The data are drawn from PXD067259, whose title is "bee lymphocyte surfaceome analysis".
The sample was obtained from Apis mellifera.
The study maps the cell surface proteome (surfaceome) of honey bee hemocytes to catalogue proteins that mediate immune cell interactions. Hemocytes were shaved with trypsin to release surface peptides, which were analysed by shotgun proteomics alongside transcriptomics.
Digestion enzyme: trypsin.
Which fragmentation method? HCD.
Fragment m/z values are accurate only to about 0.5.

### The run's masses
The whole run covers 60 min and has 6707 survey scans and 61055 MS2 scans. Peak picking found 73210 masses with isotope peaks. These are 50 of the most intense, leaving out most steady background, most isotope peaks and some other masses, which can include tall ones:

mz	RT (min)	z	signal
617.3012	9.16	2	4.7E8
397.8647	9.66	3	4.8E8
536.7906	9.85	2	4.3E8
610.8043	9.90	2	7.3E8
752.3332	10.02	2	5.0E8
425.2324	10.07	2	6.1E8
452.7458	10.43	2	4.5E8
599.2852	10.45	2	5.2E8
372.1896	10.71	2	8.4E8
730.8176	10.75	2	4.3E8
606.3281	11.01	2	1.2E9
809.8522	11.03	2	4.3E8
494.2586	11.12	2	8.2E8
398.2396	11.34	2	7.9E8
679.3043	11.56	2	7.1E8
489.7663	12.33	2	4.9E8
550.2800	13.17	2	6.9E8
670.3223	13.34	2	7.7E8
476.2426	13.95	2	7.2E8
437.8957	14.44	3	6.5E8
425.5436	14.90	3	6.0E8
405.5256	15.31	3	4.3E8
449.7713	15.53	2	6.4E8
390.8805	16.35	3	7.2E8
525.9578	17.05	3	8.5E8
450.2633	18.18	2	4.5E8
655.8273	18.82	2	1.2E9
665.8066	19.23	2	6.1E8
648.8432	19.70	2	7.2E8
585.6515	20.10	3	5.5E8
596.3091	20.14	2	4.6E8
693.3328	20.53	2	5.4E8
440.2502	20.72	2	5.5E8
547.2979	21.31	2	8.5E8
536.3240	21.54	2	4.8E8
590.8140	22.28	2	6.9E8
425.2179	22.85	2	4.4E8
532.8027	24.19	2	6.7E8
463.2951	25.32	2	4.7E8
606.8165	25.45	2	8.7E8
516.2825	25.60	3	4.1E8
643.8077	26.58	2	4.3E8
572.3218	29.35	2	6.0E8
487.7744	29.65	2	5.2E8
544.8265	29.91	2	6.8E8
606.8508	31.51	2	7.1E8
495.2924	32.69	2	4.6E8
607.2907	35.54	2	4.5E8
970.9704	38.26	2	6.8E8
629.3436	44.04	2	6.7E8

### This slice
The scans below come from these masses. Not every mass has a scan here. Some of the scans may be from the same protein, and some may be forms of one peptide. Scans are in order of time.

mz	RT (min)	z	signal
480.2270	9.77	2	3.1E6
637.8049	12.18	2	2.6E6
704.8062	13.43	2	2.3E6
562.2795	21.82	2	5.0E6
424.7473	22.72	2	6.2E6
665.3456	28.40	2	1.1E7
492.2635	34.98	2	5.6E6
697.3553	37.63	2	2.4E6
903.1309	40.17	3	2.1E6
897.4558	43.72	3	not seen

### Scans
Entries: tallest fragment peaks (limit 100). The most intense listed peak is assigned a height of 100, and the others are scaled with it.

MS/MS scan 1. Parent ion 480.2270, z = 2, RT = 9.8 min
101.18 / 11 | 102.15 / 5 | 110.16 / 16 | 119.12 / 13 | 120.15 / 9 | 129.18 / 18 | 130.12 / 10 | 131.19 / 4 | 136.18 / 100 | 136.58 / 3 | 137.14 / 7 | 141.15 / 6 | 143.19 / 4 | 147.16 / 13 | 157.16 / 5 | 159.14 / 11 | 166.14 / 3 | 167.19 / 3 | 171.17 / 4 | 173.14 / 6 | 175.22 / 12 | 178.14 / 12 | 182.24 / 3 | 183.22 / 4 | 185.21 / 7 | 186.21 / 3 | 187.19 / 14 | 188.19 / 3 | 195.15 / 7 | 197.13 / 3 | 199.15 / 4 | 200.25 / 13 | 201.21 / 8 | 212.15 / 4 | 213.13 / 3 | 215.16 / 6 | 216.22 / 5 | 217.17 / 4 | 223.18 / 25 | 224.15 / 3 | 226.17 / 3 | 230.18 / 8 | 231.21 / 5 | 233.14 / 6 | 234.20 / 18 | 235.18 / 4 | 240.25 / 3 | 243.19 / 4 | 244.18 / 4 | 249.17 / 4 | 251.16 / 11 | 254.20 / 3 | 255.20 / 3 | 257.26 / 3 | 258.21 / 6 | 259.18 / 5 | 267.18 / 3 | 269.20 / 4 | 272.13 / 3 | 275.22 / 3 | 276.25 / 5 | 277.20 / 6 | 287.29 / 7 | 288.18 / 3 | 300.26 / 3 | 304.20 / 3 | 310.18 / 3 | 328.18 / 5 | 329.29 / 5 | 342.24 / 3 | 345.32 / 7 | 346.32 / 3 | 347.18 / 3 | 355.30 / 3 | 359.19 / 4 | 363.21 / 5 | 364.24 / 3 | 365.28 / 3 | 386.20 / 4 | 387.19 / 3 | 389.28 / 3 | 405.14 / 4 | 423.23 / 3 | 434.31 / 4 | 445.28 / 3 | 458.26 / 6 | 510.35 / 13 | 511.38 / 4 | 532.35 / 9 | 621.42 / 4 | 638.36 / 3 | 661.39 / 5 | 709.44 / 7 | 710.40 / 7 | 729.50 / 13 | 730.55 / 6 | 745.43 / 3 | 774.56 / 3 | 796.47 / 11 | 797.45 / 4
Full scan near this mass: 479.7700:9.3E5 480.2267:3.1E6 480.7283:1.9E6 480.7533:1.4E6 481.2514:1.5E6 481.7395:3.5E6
Candidate: YSAQFESK (secure, 99%)
From: Eukaryotic translation initiation factor 3 subunit B (410100, A0A7M7R612)
Peak annotations: [(147.16, "y1"), (234.20, "y2"), (363.21, "y3"), (510.35, "y4"), (638.36, "y5"), (796.47, "y7"), (251.16, "b2"), (129.18, "y1-H2O"), (233.14, "b2-H2O"), (304.20, "b3-H2O"), (223.18, "a2"), (120.15, "F immonium"), (511.38, "y4 isotope"), (797.45, "y7 isotope")]

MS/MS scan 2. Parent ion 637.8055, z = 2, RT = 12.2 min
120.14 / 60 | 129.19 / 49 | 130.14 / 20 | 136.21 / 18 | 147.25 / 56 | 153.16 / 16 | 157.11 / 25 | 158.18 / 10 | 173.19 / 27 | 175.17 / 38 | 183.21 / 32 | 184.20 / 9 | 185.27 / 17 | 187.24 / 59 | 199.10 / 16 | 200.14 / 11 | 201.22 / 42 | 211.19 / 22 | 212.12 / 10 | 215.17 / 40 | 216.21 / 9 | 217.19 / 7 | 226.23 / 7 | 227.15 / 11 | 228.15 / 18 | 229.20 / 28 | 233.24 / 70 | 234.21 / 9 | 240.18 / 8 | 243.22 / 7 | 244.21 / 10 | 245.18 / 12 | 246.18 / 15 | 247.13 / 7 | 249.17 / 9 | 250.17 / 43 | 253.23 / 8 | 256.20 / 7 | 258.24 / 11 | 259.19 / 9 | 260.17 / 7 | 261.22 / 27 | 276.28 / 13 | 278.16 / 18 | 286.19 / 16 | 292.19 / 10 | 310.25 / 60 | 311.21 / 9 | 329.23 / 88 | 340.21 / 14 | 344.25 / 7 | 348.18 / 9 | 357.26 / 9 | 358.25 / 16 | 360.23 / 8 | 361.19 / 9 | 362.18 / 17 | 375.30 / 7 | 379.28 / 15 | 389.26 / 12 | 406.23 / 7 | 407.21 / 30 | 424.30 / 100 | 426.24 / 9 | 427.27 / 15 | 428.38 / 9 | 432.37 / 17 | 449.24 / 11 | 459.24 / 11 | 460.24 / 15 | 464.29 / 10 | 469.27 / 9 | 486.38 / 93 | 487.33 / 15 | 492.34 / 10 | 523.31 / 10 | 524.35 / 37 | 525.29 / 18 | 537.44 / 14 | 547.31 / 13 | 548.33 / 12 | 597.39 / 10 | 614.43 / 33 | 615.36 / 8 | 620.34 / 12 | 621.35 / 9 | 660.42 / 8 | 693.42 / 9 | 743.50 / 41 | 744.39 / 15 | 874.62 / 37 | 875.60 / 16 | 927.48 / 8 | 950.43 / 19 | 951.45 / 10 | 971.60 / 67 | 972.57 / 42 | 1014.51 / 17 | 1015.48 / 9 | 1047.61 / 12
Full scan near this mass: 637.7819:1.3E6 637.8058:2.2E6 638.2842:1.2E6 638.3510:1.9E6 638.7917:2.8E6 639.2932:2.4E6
Candidate: SSEPMEQPITR (secure, 99%)
From: mRNA export factor (409169, A0A7M7GK64)
Peak annotations: [(276.28, "y2"), (389.26, "y3"), (486.38, "y4"), (614.43, "y5"), (743.50, "y6"), (874.62, "y7"), (971.60, "y8"), (258.24, "y2-H2O"), (597.39, "y5-NH3"), (157.11, "b2-H2O"), (286.19, "b3-H2O"), (147.25, "a2"), (175.17, "y1 or b2"), (487.33, "y4 isotope"), (615.36, "y5 isotope"), (744.39, "y6 isotope"), (875.60, "y7 isotope"), (972.57, "y8 isotope")]

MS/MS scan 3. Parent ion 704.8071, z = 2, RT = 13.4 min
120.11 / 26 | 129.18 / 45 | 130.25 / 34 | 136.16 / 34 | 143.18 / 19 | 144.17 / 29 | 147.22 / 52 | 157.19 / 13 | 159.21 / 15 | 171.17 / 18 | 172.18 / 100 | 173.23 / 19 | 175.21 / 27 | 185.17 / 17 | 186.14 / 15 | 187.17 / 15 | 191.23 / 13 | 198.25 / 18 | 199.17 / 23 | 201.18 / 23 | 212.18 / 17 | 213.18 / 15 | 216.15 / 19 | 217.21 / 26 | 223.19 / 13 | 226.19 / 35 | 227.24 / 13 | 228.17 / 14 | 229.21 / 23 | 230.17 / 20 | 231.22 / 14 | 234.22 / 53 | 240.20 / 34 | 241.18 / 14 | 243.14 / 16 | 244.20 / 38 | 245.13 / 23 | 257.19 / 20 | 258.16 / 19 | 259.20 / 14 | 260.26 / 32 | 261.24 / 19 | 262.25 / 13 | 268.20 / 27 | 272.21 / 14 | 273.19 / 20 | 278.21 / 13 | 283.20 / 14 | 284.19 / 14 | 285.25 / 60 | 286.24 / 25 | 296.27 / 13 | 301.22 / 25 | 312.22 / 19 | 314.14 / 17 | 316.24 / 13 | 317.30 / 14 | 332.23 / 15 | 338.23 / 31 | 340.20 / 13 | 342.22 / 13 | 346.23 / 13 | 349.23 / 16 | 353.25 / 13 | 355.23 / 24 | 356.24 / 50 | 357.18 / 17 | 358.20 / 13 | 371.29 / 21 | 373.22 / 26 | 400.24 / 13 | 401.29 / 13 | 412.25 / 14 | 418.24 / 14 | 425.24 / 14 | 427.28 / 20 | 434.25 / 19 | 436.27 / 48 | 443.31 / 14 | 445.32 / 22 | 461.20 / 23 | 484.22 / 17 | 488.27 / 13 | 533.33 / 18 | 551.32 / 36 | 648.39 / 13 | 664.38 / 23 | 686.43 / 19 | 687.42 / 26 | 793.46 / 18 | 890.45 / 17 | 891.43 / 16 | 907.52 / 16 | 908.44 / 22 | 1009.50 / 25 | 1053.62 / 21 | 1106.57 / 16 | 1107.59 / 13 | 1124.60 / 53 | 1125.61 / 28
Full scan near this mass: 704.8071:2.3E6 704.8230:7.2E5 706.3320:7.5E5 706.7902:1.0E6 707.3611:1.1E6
Candidate: NGIDTDELDSDSK (secure, 99%)
From: Eukaryotic translation initiation factor 3 subunit B (410100, A0A7M7R612)
Peak annotations: [(147.22, "y1"), (234.22, "y2"), (349.23, "y3"), (436.27, "y4"), (551.32, "y5"), (664.38, "y6"), (793.46, "y7"), (908.44, "y8"), (1009.50, "y9"), (1124.60, "y10"), (172.18, "b2"), (285.25, "b3"), (400.24, "b4"), (129.18, "y1-H2O"), (217.21, "y2-NH3"), (332.23, "y3-NH3"), (418.24, "y4-H2O"), (533.33, "y5-H2O"), (890.45, "y8-H2O"), (1106.57, "y10-H2O"), (268.20, "b3-NH3"), (484.22, "b5-NH3"), (144.17, "a2"), (257.19, "a3"), (1107.59, "y10-H2O isotope"), (1125.61, "y10 isotope")]

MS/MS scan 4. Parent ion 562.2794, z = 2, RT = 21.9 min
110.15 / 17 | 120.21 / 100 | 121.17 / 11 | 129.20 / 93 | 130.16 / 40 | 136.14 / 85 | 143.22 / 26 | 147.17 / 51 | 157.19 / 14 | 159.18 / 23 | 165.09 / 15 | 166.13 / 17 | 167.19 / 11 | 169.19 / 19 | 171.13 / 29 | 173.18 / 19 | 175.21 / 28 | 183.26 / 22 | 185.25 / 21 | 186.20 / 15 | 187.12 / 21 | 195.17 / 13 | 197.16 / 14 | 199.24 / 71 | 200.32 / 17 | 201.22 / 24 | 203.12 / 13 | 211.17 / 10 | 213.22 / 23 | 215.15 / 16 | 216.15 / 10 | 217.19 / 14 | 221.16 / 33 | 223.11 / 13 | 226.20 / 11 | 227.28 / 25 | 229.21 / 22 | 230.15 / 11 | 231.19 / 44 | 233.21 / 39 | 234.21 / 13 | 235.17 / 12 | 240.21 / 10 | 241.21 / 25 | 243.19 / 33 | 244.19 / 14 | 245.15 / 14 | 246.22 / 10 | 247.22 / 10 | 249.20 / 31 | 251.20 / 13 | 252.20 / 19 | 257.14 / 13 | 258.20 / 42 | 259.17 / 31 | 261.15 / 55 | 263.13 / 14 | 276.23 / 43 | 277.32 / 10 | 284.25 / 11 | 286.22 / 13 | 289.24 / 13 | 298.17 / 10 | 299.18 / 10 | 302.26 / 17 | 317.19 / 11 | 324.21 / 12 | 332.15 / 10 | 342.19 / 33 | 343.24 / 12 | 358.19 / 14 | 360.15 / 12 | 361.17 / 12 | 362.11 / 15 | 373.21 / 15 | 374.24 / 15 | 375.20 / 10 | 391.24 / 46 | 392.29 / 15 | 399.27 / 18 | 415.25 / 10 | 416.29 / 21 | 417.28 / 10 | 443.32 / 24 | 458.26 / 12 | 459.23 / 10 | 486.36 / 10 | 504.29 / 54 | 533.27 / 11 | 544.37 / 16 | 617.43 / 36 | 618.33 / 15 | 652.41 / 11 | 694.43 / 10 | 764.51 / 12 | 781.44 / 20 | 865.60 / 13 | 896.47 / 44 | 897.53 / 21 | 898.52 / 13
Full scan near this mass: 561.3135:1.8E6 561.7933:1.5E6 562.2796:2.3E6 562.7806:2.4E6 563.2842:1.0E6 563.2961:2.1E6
Candidate: EETFIIDEK (secure, 99%)
From: Eukaryotic translation initiation factor 3 subunit B (410100, A0A7M7R612)
Peak annotations: [(147.17, "y1"), (276.23, "y2"), (391.24, "y3"), (504.29, "y4"), (617.43, "y5"), (764.51, "y6"), (865.60, "y7"), (360.15, "b3"), (129.20, "y1-H2O"), (373.21, "y3-H2O"), (486.36, "y4-H2O"), (241.21, "b2-H2O"), (342.19, "b3-H2O"), (231.19, "a2"), (332.15, "a3"), (120.21, "F immonium"), (392.29, "y3 isotope"), (618.33, "y5 isotope")]

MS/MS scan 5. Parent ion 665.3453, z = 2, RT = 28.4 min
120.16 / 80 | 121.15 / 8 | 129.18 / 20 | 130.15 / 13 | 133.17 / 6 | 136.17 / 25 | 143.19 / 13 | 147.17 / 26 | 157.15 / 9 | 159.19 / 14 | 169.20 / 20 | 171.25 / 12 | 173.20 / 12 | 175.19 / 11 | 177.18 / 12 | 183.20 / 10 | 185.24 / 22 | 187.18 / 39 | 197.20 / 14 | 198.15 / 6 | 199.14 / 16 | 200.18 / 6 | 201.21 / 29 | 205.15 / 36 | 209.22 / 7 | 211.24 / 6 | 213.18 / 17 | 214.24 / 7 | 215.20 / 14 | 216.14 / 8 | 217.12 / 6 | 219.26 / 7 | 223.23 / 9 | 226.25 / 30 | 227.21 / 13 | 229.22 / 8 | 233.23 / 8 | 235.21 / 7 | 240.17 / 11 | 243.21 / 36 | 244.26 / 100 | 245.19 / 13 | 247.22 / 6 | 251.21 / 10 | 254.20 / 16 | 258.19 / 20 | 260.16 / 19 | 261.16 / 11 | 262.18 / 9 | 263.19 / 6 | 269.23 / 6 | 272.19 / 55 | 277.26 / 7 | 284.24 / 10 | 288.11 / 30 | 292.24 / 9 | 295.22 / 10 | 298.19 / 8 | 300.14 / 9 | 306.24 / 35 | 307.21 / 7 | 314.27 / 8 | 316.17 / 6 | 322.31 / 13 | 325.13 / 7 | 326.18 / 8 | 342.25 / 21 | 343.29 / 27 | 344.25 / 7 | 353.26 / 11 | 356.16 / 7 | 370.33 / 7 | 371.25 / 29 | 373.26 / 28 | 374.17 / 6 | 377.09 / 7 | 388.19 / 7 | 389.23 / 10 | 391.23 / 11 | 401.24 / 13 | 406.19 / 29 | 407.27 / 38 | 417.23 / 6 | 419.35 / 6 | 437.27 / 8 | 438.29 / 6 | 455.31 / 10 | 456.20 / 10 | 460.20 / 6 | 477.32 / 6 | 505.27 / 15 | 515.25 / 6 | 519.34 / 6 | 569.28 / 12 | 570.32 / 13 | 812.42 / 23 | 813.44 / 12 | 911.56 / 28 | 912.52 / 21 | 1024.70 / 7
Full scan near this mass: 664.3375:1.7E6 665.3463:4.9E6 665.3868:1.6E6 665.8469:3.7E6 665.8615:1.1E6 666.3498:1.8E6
Candidate: FGTIVNQYYPK (secure, 99%)
From: Eukaryotic translation initiation factor 3 subunit B (410100, A0A7M7R612)
Peak annotations: [(147.17, "y1"), (244.26, "y2"), (407.27, "y3"), (570.32, "y4"), (812.42, "y6"), (911.56, "y7"), (1024.70, "y8"), (205.15, "b2"), (306.24, "b3"), (419.35, "b4"), (129.18, "y1-H2O"), (226.25, "y2-H2O"), (389.23, "y3-H2O"), (187.18, "b2-H2O"), (288.11, "b3-H2O"), (401.24, "b4-H2O"), (177.18, "a2"), (391.23, "a4"), (136.17, "Y immonium"), (813.44, "y6 isotope")]

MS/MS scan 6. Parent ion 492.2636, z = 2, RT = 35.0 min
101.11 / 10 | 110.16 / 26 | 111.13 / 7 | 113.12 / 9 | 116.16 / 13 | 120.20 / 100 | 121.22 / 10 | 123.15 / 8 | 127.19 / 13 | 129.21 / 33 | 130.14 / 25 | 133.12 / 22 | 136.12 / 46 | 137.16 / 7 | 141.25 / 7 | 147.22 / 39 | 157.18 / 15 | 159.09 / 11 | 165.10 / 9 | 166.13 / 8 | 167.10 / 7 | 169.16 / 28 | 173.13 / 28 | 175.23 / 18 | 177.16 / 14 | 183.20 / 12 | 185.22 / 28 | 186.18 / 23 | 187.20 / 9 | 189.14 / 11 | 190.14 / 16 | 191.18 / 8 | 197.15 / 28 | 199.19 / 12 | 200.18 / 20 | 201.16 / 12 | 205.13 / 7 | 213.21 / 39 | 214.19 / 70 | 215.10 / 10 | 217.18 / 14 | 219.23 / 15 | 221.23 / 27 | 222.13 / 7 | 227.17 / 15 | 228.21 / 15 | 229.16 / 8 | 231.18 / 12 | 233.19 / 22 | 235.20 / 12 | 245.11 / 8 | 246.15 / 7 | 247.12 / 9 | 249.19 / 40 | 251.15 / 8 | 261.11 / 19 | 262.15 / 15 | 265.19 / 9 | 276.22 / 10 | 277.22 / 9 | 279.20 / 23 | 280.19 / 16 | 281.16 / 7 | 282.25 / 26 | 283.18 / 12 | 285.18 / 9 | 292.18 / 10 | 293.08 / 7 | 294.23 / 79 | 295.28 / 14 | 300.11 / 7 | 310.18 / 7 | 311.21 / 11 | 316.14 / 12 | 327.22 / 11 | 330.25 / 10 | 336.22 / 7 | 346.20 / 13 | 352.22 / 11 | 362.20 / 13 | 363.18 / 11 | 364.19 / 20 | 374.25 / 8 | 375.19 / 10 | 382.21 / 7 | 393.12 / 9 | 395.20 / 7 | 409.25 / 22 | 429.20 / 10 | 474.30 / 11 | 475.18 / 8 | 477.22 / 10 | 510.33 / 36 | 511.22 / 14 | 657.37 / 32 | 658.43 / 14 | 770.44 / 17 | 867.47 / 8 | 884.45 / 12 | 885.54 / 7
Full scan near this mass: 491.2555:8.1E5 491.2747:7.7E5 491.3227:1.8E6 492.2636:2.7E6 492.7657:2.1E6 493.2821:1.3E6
Candidate: VNLFTDFK (secure, 99%)
From: Eukaryotic translation initiation factor 3 subunit B (410100, A0A7M7R612)
Peak annotations: [(147.22, "y1"), (294.23, "y2"), (409.25, "y3"), (510.33, "y4"), (657.37, "y5"), (770.44, "y6"), (884.45, "y7"), (214.19, "b2"), (327.22, "b3"), (474.30, "b4"), (129.21, "y1-H2O"), (276.22, "y2-H2O"), (867.47, "y7-NH3"), (197.15, "b2-NH3"), (310.18, "b3-NH3"), (120.20, "F immonium"), (511.22, "y4 isotope"), (658.43, "y5 isotope"), (885.54, "y7 isotope")]

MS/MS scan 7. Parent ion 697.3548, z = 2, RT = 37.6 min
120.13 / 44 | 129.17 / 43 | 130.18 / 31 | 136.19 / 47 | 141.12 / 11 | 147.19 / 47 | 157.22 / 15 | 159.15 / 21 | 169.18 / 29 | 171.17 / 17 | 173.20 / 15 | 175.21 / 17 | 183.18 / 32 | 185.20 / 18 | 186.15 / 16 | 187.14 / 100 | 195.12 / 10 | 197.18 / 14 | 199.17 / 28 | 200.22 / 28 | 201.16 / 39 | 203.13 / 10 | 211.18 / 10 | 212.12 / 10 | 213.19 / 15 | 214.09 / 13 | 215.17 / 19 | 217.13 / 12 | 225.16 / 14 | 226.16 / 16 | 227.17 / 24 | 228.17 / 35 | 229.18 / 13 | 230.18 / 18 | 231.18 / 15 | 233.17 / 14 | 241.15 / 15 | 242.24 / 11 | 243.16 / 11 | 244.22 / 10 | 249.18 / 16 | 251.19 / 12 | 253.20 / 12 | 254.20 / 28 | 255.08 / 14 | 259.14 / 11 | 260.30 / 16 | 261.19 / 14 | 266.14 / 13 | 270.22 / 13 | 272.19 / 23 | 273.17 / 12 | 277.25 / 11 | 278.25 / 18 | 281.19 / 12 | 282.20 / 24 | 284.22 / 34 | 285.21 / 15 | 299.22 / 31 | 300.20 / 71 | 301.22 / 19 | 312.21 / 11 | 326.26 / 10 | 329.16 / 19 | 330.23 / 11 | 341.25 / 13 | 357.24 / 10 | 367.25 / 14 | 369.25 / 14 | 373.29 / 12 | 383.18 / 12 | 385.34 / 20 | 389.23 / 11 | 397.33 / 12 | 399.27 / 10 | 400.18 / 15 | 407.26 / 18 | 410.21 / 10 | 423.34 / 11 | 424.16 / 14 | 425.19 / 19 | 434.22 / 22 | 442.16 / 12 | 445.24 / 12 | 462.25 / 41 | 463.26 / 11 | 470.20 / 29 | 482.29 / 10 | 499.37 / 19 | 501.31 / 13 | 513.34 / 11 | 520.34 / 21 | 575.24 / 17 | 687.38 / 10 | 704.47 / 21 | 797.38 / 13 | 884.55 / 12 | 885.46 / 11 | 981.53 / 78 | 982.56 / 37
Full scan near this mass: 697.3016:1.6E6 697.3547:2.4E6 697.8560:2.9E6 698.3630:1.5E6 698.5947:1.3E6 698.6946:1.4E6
Candidate: EGLIPSNYIEMK (secure, 99%)
From: Protein enhancer of sevenless 2B (LOC550857, A0A7M7IJT2)
Peak annotations: [(147.19, "y1"), (278.25, "y2"), (407.26, "y3"), (520.34, "y4"), (797.38, "y6"), (884.55, "y7"), (981.53, "y8"), (187.14, "b2"), (300.20, "b3"), (129.17, "y1-H2O"), (169.18, "b2-H2O"), (282.20, "b3-H2O"), (159.15, "a2"), (272.19, "a3"), (385.34, "a4"), (482.29, "a5 or y8-H2O++"), (136.19, "Y immonium"), (982.56, "y8 isotope")]

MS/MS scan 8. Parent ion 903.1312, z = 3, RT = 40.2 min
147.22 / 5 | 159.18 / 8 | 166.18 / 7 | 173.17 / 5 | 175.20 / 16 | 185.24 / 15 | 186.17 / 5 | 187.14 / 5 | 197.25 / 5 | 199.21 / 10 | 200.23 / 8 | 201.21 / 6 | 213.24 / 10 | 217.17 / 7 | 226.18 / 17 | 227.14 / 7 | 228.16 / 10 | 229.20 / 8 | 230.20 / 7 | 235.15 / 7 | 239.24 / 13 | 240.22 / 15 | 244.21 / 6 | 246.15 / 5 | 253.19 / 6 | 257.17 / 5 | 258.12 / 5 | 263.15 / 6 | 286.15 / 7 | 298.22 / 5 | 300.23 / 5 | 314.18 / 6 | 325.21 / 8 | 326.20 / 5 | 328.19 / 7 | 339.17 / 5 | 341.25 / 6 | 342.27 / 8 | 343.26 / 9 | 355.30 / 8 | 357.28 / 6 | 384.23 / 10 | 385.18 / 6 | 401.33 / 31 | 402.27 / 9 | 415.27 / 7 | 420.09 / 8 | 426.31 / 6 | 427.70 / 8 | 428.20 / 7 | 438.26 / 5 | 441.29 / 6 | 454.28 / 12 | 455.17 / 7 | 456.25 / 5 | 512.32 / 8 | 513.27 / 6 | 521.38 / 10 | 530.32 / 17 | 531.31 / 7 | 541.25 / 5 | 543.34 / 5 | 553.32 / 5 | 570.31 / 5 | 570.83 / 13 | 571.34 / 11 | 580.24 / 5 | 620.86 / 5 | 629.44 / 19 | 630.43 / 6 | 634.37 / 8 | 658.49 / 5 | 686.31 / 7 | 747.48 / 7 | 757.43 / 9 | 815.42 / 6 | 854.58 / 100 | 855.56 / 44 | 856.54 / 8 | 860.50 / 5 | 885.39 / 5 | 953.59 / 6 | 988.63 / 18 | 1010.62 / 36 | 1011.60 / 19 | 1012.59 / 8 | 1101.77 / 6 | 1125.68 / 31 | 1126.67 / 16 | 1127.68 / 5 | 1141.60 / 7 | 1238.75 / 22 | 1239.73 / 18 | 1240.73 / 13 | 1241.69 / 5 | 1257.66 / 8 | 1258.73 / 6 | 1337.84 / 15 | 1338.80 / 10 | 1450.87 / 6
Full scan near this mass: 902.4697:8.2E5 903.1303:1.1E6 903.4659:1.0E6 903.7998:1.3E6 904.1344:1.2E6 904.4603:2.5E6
Candidate: QKPSETDGVESVIVIDGVPQVEPER (secure, 99%)
From: Eukaryotic translation initiation factor 3 subunit B (410100, A0A7M7R612)
Peak annotations: [(175.20, "y1"), (401.33, "y3"), (530.32, "y4"), (629.44, "y5"), (757.43, "y6"), (854.58, "y7"), (953.59, "y8"), (1010.62, "y9"), (1125.68, "y10"), (1238.75, "y11"), (1337.84, "y12"), (1450.87, "y13"), (257.17, "b2"), (441.29, "b4"), (570.31, "b5"), (1257.66, "b12"), (384.23, "y3-NH3"), (512.32, "y4-H2O"), (239.24, "b2-H2O"), (240.22, "b2-NH3"), (553.32, "b5-NH3"), (1141.60, "b11-NH3"), (402.27, "y3 isotope"), (531.31, "y4 isotope"), (630.43, "y5 isotope"), (855.56, "y7 isotope"), (1011.60, "y9 isotope"), (1126.67, "y10 isotope"), (1258.73, "b12 isotope"), (1338.80, "y12 isotope")]

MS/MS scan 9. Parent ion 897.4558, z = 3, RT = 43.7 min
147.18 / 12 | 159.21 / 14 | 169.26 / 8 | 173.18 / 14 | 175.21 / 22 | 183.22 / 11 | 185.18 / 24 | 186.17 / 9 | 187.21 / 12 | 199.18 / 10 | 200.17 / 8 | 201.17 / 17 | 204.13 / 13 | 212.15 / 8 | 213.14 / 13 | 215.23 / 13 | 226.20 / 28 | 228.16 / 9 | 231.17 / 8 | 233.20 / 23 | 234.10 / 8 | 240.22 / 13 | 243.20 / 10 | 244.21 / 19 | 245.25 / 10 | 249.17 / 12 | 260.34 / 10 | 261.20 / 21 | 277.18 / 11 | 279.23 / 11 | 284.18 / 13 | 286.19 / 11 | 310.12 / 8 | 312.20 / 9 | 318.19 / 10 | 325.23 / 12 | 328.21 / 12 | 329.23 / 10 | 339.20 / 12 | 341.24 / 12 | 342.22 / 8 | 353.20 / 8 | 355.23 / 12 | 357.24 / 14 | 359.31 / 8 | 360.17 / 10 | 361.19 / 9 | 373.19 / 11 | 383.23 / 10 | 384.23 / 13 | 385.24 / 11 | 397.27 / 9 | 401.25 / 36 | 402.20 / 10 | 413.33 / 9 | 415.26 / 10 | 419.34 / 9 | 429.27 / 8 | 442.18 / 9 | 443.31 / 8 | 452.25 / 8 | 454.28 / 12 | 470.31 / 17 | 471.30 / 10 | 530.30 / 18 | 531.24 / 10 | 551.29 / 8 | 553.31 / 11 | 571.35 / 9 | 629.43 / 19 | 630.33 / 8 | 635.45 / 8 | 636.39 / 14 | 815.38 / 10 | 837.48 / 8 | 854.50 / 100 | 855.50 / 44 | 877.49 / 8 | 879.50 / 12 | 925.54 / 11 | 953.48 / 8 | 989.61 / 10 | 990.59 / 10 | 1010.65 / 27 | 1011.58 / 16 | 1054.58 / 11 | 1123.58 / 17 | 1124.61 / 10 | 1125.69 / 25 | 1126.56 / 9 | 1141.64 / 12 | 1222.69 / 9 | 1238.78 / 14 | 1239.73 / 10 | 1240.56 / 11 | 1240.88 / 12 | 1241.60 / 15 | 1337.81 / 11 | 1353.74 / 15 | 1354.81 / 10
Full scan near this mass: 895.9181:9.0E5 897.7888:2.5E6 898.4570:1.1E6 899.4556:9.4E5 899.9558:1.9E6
Against scan 8, the neutral mass is about 17.03 Da lighter. The peaks in common include that scan's y3, y4, y5, y7, y9, y10, y11 and y12. Moved by the same mass: that scan's b2 to 240.22, b5 to 553.31, b12 to 1240.56.
Candidate: [Gln->pyro-Glu]-QKPSETDGVESVIVIDGVPQVEPER (secure, 99%)
From: Eukaryotic translation initiation factor 3 subunit B (410100, A0A7M7R612)
Peak annotations: [(175.21, "y1"), (401.25, "y3"), (530.30, "y4"), (629.43, "y5"), (854.50, "y7"), (1010.65, "y9"), (1125.69, "y10"), (1238.78, "y11"), (1337.81, "y12"), (240.22, "b2"), (169.26, "b3++"), (553.31, "b5"), (277.18, "b5++"), (925.54, "b9"), (1054.58, "b10"), (1141.64, "b11"), (571.35, "b11++"), (1240.56, "b12"), (1353.74, "b13"), (286.19, "y2-H2O"), (384.23, "y3-NH3"), (837.48, "y7-NH3"), (636.39, "b6-H2O"), (1123.58, "b11-H2O"), (402.20, "y3 isotope"), (630.33, "y5 isotope"), (855.50, "y7 isotope"), (1011.58, "y9 isotope"), (1124.61, "b11-H2O isotope"), (1126.56, "y10 isotope"), (1239.73, "y11 isotope"), (1354.81, "b13 isotope")]

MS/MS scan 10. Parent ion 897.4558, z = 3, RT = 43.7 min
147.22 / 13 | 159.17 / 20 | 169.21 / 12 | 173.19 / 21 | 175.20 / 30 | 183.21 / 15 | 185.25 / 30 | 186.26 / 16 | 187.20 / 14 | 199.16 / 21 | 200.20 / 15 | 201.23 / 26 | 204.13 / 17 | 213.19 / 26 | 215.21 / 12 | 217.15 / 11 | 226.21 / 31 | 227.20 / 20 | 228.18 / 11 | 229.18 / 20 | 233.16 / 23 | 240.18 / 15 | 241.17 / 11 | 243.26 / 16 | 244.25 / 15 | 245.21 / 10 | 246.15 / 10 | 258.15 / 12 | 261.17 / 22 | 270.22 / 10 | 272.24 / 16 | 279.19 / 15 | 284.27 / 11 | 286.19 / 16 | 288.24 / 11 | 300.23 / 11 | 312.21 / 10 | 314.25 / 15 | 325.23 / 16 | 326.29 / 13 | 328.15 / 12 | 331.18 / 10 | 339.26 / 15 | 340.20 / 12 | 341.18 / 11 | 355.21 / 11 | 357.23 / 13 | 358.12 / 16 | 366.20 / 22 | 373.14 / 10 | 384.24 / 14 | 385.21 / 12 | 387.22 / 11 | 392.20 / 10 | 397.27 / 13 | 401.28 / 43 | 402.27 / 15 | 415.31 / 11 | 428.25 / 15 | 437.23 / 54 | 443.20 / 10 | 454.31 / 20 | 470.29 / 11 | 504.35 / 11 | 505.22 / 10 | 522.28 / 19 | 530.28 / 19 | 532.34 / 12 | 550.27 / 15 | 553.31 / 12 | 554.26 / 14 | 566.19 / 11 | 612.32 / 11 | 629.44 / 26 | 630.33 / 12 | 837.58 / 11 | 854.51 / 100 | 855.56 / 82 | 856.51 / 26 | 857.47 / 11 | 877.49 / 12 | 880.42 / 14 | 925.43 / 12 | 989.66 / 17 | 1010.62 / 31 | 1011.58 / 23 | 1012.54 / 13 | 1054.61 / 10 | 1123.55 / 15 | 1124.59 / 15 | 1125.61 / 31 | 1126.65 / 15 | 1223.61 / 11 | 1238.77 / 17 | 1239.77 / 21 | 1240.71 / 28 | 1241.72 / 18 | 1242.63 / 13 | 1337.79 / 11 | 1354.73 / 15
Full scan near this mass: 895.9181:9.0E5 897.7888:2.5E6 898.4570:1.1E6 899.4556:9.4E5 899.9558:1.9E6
The same precursor as scan 9 and at about the same time. The peaks in common include that scan's y3, y4, y5, y7, y9, y10, y11 and y12.
Candidate: [Gln->pyro-Glu]-QKPSETDGVESVIVIDGVPQVEPER (secure, 99%)
From: Eukaryotic translation initiation factor 3 subunit B (410100, A0A7M7R612)
Peak annotations: [(175.20, "y1"), (401.28, "y3"), (530.28, "y4"), (629.44, "y5"), (854.51, "y7"), (1010.62, "y9"), (1125.61, "y10"), (1238.77, "y11"), (1337.79, "y12"), (240.18, "b2"), (169.21, "b3++"), (553.31, "b5"), (925.43, "b9"), (1054.61, "b10"), (1240.71, "b12"), (286.19, "y2-H2O"), (384.24, "y3-NH3"), (1123.55, "b11-H2O"), (402.27, "y3 isotope"), (630.33, "y5 isotope"), (1011.58, "y9 isotope"), (1126.65, "y10 isotope"), (1241.72, "b12 isotope")]

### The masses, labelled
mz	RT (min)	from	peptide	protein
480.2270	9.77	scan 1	YSAQFESK	Eukaryotic translation initiation factor 3 subunit B (A0A7M7R612)
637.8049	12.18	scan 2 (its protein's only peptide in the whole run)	SSEPMEQPITR	mRNA export factor (A0A7M7GK64) (rests on one peptide)
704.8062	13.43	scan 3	NGIDTDELDSDSK	Eukaryotic translation initiation factor 3 subunit B (A0A7M7R612)
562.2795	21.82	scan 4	EETFIIDEK	Eukaryotic translation initiation factor 3 subunit B (A0A7M7R612)
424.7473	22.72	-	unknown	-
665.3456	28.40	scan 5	FGTIVNQYYPK	Eukaryotic translation initiation factor 3 subunit B (A0A7M7R612)
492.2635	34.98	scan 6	VNLFTDFK	Eukaryotic translation initiation factor 3 subunit B (A0A7M7R612)
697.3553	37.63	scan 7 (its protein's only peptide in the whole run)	EGLIPSNYIEMK	Protein enhancer of sevenless 2B (A0A7M7IJT2) (rests on one peptide)
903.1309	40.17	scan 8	QKPSETDGVESVIVIDGVPQVEPER	Eukaryotic translation initiation factor 3 subunit B (A0A7M7R612)
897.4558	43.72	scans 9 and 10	[Gln->pyro-Glu]-QKPSETDGVESVIVIDGVPQVEPER	Eukaryotic translation initiation factor 3 subunit B (A0A7M7R612)

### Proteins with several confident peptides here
- Scans 1, 3, 4, 5, 6, 8, 9 and 10: 6 peptides of Eukaryotic translation initiation factor 3 subunit B (410100, A0A7M7R612). These scans cover residues 54-78, 93-103, 143-150, 616-623, 669-681 and 694-702 of its 702 residues.